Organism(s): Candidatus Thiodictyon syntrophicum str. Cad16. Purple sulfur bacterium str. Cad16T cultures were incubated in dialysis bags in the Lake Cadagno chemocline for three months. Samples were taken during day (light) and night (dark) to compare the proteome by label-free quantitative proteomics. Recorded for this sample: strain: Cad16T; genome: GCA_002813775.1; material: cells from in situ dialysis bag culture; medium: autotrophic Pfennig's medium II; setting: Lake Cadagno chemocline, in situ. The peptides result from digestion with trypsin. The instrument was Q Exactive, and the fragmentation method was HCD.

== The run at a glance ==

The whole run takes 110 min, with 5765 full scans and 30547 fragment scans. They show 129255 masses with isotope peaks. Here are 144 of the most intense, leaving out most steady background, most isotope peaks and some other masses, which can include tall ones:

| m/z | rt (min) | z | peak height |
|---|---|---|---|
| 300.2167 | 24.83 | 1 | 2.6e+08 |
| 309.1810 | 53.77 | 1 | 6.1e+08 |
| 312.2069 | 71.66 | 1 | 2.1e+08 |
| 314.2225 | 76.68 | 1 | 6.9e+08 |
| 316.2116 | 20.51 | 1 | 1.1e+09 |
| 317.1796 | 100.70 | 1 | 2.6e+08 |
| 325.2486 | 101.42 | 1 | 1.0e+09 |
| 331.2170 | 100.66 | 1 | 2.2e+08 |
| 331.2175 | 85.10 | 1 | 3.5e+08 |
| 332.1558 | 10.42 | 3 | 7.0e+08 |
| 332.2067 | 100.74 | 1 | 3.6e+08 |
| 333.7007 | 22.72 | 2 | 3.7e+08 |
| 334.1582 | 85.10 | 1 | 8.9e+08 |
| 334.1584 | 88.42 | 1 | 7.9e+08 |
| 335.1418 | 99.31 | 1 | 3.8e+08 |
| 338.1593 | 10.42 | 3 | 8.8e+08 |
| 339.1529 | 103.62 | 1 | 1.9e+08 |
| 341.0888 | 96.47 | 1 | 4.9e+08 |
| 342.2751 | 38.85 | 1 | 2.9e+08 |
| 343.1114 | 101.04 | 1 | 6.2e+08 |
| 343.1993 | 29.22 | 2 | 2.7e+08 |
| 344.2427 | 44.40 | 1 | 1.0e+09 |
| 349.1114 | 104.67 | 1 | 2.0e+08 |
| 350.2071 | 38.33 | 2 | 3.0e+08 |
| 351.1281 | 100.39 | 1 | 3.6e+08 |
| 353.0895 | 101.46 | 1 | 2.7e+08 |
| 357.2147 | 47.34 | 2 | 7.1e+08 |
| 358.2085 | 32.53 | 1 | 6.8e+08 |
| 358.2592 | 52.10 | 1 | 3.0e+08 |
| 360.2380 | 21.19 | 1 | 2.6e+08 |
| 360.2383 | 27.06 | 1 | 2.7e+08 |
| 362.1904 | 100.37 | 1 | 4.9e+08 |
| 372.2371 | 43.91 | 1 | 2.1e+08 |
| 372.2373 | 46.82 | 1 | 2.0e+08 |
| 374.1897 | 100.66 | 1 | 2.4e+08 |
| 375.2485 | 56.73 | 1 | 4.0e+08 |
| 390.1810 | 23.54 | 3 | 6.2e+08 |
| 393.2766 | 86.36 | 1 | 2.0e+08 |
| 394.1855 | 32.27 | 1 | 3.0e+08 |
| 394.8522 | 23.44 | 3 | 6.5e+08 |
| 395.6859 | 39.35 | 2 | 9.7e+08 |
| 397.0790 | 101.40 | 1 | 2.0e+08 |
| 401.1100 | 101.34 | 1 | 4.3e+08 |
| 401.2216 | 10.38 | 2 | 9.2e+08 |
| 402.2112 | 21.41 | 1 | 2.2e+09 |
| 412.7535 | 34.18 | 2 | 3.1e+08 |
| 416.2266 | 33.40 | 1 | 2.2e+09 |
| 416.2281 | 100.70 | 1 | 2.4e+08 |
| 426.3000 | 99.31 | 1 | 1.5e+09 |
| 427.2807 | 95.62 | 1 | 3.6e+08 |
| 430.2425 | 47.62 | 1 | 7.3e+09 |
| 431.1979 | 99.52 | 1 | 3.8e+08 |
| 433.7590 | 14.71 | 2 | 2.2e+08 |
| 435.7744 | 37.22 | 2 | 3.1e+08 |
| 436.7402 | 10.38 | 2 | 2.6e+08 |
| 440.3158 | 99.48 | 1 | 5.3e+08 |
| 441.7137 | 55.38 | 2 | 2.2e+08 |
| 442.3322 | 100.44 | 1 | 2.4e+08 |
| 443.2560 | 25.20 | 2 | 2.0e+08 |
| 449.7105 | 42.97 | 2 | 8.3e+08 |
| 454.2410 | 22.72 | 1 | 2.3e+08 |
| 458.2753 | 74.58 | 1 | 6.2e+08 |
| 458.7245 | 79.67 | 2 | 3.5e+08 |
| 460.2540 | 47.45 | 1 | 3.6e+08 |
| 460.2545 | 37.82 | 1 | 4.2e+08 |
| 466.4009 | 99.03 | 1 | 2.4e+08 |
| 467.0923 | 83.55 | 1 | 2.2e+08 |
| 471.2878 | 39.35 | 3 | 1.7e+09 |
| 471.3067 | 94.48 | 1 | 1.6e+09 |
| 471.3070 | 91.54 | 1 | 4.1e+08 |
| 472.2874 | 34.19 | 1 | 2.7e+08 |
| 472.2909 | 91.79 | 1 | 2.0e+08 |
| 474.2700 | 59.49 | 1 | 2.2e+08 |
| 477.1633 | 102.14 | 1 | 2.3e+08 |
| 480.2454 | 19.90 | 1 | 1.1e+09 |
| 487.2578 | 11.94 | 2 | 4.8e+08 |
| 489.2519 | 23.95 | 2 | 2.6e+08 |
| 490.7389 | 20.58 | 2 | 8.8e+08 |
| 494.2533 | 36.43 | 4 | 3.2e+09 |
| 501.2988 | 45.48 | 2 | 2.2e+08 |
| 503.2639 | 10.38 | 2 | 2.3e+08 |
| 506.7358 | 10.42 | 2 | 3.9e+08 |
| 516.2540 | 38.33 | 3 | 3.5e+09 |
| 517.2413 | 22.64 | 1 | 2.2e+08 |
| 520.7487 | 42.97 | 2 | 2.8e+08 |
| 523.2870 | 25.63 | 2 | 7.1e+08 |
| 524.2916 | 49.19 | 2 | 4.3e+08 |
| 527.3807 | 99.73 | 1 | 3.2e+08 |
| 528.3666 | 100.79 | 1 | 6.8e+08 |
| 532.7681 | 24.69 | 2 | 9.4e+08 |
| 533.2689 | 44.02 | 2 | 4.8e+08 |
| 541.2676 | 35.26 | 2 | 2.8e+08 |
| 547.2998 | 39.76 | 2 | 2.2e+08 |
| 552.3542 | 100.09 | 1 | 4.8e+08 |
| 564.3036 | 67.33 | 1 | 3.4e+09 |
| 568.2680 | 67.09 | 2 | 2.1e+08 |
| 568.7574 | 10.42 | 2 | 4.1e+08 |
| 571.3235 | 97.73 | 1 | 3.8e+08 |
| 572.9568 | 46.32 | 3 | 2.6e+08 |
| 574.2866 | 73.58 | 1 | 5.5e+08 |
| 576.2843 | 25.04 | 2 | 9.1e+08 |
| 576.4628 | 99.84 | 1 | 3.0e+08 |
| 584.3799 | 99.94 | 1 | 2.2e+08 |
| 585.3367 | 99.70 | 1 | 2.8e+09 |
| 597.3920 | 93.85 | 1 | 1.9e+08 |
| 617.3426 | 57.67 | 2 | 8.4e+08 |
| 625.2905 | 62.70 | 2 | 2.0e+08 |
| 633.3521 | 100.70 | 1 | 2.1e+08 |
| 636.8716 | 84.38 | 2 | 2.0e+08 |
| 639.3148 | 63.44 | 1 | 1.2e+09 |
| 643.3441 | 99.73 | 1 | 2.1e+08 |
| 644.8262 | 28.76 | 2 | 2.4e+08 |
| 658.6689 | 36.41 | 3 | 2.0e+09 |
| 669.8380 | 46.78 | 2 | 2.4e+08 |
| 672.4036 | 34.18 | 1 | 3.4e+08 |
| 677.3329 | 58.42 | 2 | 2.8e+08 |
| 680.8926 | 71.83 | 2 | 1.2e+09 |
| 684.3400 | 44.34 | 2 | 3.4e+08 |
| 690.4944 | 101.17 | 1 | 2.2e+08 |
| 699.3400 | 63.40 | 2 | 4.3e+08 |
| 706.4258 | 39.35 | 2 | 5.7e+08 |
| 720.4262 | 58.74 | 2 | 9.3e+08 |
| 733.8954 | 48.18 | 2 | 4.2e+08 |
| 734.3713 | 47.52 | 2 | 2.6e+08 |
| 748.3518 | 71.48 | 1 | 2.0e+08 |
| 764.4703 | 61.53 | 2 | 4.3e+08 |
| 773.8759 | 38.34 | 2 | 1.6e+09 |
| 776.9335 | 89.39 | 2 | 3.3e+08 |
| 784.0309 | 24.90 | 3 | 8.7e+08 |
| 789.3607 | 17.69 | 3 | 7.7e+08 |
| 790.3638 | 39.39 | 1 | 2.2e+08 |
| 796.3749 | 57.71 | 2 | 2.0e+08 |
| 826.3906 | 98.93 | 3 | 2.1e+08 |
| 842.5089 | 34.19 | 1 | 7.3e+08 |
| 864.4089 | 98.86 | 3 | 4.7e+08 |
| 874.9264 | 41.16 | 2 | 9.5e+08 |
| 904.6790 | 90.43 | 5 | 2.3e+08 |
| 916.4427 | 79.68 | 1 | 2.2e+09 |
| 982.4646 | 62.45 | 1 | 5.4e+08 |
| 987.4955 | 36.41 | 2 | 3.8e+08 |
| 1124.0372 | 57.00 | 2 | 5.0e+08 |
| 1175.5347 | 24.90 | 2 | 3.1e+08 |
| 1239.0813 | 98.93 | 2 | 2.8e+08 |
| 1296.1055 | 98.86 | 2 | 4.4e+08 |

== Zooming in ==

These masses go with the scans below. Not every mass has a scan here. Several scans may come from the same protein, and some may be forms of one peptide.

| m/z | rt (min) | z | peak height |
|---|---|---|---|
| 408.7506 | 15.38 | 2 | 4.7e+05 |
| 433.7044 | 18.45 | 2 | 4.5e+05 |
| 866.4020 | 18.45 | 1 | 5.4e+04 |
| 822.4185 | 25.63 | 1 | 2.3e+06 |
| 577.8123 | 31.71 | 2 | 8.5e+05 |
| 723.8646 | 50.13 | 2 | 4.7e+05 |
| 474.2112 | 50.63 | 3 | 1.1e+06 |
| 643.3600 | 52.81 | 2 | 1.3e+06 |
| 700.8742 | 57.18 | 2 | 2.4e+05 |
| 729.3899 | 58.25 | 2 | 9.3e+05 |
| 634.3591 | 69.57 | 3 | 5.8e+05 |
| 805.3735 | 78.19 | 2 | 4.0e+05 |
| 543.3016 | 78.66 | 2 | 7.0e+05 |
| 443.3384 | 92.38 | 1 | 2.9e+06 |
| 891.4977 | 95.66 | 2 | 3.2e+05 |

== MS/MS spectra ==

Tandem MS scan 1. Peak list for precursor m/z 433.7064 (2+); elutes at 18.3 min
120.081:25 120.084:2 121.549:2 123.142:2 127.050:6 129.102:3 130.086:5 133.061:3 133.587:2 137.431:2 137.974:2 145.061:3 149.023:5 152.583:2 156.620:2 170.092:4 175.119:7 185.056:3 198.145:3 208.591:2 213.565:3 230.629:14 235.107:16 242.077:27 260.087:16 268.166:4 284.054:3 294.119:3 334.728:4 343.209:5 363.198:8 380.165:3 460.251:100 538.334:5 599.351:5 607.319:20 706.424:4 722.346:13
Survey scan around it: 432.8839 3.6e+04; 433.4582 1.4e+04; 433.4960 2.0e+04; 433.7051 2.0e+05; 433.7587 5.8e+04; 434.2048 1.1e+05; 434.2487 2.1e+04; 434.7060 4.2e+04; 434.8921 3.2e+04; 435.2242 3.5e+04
Marked peaks: 175.119 = y1 +R, 363.198 = y3 +ST, 460.251 = y4 +P, 230.629 = y4++, 607.319 = y5 +F, 722.346 = y6 +D, 145.061 = b2 +GS, 260.087 = b3 +D, 127.050 = b2-H2O, 242.077 = b3-H2O, 120.081 = imm. F
Likeliest peptide: GSDFPSTR
Estimated probability: 0.90

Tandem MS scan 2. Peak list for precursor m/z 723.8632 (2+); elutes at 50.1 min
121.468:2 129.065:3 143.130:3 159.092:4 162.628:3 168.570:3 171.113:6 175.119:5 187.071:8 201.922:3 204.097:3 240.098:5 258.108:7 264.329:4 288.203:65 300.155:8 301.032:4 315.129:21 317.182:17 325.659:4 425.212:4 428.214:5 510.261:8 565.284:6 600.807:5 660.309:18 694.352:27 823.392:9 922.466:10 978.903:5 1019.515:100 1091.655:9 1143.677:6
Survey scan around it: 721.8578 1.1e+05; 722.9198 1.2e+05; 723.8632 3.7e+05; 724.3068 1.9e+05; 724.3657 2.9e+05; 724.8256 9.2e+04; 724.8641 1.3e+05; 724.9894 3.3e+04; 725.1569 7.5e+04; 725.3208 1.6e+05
Marked peaks: 175.119 = y1 +R, 288.203 = y2 +I, 694.352 = y6, 823.392 = y7 +E, 922.466 = y8 +V, 1019.515 = y9 +P, 510.261 = y9++, 171.113 = b2 +IG, 300.155 = b3 +E, 428.214 = b4 +Q, 565.284 = y10-H2O++, 187.071 = int. GE, 240.098 = int. EQ-H2O, 258.108 = int. EQ, 315.129 = int. GEQ
Likeliest peptide: IGEQPVEGYADIR
Estimated probability: 0.99

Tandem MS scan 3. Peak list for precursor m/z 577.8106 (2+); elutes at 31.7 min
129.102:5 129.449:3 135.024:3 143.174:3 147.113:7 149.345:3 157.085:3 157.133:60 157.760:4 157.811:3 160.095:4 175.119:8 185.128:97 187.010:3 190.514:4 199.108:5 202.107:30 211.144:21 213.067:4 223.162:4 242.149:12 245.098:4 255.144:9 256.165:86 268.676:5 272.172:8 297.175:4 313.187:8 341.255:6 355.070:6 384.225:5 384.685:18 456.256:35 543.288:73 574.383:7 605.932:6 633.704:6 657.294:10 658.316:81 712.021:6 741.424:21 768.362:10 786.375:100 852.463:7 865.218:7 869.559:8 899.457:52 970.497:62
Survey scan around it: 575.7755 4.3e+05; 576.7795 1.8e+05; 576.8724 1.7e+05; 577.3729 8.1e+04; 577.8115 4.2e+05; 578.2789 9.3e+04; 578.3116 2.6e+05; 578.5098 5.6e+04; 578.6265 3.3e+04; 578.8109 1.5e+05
Marked peaks: 175.119 = y1 +R, 272.172 = y2 +P, 456.256 = y4 +PS, 543.288 = y5 +S, 658.316 = y6 +D, 786.375 = y7 +Q, 899.457 = y8 +L, 970.497 = y9 +A, 185.128 = b2 +LA, 256.165 = b3 +A, 255.144 = y2-NH3, 768.362 = y7-H2O, 384.685 = y7-H2O++, 157.133 = a2, 242.149 = int. LQ, 313.187 = int. ALQ, 384.225 = int. AALQ
Likeliest peptide: LAALQDSPSPR
Estimated probability: 0.99

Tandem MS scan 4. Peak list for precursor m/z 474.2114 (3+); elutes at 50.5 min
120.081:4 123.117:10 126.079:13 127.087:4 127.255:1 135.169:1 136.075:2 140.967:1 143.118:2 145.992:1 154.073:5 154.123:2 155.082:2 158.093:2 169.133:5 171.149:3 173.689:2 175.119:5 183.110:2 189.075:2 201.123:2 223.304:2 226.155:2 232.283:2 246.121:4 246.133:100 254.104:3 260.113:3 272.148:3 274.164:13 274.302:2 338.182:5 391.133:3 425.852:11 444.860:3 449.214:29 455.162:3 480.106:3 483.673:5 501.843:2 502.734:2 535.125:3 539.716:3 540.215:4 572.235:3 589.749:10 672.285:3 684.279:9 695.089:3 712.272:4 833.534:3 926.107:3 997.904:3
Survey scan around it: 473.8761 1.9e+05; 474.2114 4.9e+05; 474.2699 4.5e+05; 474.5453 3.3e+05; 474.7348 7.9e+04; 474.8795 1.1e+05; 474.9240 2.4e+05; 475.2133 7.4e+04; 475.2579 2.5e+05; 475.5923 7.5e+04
Marked peaks: -
Likeliest peptide: no confident match

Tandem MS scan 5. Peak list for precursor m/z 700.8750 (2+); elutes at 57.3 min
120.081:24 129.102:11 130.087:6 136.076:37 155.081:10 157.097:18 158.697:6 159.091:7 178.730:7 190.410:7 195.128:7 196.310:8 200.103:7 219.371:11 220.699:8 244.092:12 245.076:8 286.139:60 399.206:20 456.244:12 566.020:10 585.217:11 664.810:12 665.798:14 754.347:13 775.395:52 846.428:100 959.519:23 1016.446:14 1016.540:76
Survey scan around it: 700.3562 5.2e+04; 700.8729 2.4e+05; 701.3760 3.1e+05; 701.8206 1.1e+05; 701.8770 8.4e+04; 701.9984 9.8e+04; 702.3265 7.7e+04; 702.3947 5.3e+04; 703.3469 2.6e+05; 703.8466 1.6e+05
Marked peaks: 775.395 = y7, 846.428 = y8 +A, 959.519 = y9 +I, 1016.540 = y10 +G, 157.097 = b2 +VG, 286.139 = b3 +E, 129.102 = a2
Likeliest peptide: VGEVGIAGLTEAER
Estimated probability: 0.90

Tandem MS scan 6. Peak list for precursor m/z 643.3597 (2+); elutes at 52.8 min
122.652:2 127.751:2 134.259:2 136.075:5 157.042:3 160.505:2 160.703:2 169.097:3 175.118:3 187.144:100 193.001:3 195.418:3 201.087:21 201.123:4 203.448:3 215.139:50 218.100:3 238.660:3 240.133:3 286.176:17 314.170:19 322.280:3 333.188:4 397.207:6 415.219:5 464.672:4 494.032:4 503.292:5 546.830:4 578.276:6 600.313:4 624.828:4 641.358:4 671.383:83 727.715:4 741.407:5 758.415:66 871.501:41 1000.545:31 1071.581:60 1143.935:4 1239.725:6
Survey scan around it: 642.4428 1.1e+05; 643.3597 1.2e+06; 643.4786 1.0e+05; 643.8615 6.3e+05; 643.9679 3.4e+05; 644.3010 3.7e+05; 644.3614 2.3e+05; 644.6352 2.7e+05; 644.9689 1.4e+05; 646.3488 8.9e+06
Marked peaks: 175.118 = y1 +R, 333.188 = y3 +TG, 503.292 = y5 +AV, 671.383 = y7 +PA, 758.415 = y8 +S, 871.501 = y9 +L, 1000.545 = y10 +E, 1071.581 = y11 +A, 215.139 = b2 +TI, 286.176 = b3 +A, 415.219 = b4 +E, 397.207 = b4-H2O, 187.144 = a2, 169.097 = int. PA, 201.087 = int. AE, 201.123 = int. LS, 240.133 = int. PAA, 314.170 = int. IAE
Likeliest peptide: TIAELSPAAVTGR
Estimated probability: 0.99

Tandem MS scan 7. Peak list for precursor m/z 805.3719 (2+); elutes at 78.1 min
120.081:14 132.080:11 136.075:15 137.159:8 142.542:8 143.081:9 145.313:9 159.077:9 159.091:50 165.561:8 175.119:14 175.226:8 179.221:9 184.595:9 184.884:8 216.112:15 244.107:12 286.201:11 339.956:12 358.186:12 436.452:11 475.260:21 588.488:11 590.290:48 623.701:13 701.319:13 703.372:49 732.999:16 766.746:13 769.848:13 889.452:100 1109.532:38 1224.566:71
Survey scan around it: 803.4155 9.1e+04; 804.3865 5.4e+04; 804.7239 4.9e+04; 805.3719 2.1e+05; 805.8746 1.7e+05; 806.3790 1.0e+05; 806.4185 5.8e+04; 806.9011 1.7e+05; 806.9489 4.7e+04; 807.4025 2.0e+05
Marked peaks: 175.119 = y1 +R, 475.260 = y5, 590.290 = y6 +D, 703.372 = y7 +I, 889.452 = y8 +W, 1109.532 = y10 +GY, 1224.566 = y11 +D, 769.848 = y14++ +AGW, 143.081 = b2 +AA, 159.077 = int. AS, 216.112 = int. GW-CO, 244.107 = int. GW, 136.075 = imm. Y, 159.091 = imm. W
Likeliest peptide: AAGWDGYWIDAASAR
Estimated probability: 0.99

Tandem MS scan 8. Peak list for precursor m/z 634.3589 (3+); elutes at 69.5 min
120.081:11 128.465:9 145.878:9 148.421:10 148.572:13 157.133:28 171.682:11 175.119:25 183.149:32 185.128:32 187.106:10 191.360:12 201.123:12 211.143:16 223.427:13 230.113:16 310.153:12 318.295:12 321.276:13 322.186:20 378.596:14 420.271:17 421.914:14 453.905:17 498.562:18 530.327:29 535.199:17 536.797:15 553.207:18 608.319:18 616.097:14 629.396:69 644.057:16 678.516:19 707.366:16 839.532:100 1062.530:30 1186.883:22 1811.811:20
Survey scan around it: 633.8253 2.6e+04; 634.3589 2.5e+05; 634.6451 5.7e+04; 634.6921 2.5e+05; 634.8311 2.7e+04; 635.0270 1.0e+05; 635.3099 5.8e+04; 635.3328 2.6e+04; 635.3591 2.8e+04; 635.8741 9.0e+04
Marked peaks: 175.119 = y1 +R, 530.327 = y4 +LLE, 629.396 = y5 +V, 839.532 = y7 +PL, 420.271 = y7++, 185.128 = b2 +AL, 1062.530 = b11, 157.133 = a2, 183.149 = int. PL-CO, 211.143 = int. PL, 322.186 = int. ALH
Likeliest peptide: ALALHAQGQGDPLVLLER
Estimated probability: 0.90

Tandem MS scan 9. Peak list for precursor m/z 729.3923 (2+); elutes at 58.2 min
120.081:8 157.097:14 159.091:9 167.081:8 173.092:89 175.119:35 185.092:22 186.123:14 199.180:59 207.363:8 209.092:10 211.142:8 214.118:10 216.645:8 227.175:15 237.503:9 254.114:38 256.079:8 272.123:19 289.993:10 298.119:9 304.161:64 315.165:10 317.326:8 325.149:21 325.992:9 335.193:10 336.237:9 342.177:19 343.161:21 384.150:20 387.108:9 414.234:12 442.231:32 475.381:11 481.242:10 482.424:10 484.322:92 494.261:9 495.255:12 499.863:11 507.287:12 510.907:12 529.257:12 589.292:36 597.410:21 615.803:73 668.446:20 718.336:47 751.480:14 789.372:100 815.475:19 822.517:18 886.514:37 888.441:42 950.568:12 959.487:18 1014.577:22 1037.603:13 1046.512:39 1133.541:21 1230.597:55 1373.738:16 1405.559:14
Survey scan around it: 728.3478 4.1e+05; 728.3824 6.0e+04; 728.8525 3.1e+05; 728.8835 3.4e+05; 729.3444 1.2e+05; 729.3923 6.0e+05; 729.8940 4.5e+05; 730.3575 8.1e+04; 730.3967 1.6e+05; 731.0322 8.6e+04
Marked peaks: 175.119 = y1 +R, 484.322 = y4 +PLV, 597.410 = y5 +L, 668.446 = y6 +A, 815.475 = y7 +M[Oxidation], 886.514 = y8 +A, 1014.577 = y10 +GA, 751.480 = y7-CH4SO, 822.517 = y8-CH4SO, 1037.603 = y11-CH4SO
Likeliest peptide: LGEGSGAAM[Oxidation]ALPLVR
Estimated probability: 0.95
Probable co-eluting peptide: LLPSSAVAEAVDER [z=2] - 227.175 = b2, 304.161 = y2, 589.292 = y5, 718.336 = y6, 789.372 = y7, 888.441 = y8, 1046.512 = y10, 1133.541 = y11, 1230.597 = y12

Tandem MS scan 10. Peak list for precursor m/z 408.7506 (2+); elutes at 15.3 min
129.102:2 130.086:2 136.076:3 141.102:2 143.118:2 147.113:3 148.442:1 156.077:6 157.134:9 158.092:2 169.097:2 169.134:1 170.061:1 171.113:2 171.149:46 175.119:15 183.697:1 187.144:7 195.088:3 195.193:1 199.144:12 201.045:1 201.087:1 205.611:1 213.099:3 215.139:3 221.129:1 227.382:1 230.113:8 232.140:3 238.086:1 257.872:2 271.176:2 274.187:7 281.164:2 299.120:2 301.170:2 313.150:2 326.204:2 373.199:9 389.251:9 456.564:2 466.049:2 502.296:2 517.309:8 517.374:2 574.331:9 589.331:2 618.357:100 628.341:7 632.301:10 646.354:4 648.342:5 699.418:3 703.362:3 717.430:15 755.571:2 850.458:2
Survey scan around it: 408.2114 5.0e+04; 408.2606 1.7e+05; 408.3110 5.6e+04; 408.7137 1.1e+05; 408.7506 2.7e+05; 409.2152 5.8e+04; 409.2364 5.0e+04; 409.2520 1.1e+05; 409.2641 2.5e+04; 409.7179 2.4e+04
Marked peaks: 175.119 = y1 +R, 389.251 = y3 +TL, 517.309 = y4 +Q, 618.357 = y5 +T, 717.430 = y6 +V, 199.144 = b2 +VV, 158.092 = y1-NH3, 271.176 = y2-NH3, 301.170 = y5-NH3++, 699.418 = y6-H2O, 171.149 = a2, 187.144 = int. TL-CO, 215.139 = int. TL, 230.113 = int. TQ
Likeliest peptide: VVTQTLR
Estimated probability: 0.99

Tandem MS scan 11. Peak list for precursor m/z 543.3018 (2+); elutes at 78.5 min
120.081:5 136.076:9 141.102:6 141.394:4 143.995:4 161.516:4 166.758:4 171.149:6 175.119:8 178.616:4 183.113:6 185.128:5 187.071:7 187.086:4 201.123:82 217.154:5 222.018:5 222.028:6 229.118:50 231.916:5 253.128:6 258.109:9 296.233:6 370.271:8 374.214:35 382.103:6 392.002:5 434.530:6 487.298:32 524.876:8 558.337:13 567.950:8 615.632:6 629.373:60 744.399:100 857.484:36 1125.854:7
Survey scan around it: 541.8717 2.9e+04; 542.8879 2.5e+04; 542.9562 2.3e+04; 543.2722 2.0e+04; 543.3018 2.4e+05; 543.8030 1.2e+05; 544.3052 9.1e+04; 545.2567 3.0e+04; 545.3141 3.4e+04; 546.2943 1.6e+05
Marked peaks: 175.119 = y1 +R, 374.214 = y4 +AAG, 487.298 = y5 +L, 558.337 = y6 +A, 629.373 = y7 +A, 744.399 = y8 +D, 857.484 = y9 +I, 229.118 = b2 +DL, 201.123 = a2, 185.128 = int. AL, 187.071 = int. DA, 258.109 = int. DAA
Likeliest peptide: DLIDAALAAGR
Estimated probability: 0.99

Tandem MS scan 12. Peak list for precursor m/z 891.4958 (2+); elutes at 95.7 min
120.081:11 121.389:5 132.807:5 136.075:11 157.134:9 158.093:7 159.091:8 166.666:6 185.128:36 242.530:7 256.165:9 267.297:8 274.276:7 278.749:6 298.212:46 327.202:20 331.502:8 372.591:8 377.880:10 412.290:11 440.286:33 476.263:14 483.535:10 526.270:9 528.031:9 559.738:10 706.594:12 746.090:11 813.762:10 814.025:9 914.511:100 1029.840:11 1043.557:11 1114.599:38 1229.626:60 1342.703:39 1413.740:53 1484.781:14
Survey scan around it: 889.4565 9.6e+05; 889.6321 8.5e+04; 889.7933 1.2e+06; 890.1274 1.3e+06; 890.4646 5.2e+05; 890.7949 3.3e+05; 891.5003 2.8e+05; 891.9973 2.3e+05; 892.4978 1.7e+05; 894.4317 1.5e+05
Marked peaks: 476.263 = y4, 914.511 = y8, 1043.557 = y9 +E, 1114.599 = y10 +A, 1229.626 = y11 +D, 1342.703 = y12 +L, 1413.740 = y13 +A, 1484.781 = y14 +A, 185.128 = b2 +AL, 298.212 = b3 +L, 440.286 = b5 +AA, 158.093 = y1-NH3, 157.134 = a2, 412.290 = a5, 256.165 = int. LAA
Likeliest peptide: ALLAALDAEPLLDLGMR
Estimated probability: 0.99

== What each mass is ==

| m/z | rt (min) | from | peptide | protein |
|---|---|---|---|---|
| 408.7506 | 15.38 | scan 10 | VVTQTLR | asd |
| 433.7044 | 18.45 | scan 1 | GSDFPSTR | asd |
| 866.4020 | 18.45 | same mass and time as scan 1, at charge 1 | GSDFPSTR | asd |
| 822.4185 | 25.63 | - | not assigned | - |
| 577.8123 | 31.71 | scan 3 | LAALQDSPSPR | cobT |
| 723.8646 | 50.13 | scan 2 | IGEQPVEGYADIR | Iron-regulated protein (A0A2K8UHU2) |
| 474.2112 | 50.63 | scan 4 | not assigned | - |
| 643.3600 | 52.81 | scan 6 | TIAELSPAAVTGR | asd |
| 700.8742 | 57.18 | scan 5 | VGEVGIAGLTEAER | Iron-regulated protein (A0A2K8UHU2) |
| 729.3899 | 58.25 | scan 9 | LGEGSGAAM[Oxidation]ALPLVR | cobT |
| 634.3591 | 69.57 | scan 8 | ALALHAQGQGDPLVLLER | cobT |
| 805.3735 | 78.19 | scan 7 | AAGWDGYWIDAASAR | asd |
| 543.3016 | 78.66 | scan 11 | DLIDAALAAGR | asd |
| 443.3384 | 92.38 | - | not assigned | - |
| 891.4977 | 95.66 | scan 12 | ALLAALDAEPLLDLGMR | cobT |

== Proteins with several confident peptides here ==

- Scans 1, 6, 7, 10 and 11: 5 peptides of Aspartate-semialdehyde dehydrogenase (asd, A0A2K8U764, Candidatus Thiodictyon). These scans cover residues 88-102, 118-128, 204-218 and 314-326 of its 371 residues.
- Scans 2 and 5: 2 peptides of Iron-regulated protein (THSYN_07990, A0A2K8UHU2, Candidatus Thiodictyon). These scans cover residues 160-173 and 334-346 of its 381 residues.
- Scans 3, 8, 9 and 12: 4 peptides of Nicotinate-nucleotide--dimethylbenzimidazole phosphoribosyltransferase (cobT, A0A2K8U8N6, Candidatus Thiodictyon). These scans cover residues 47-57, 222-239 and 300-331 of its 350 residues.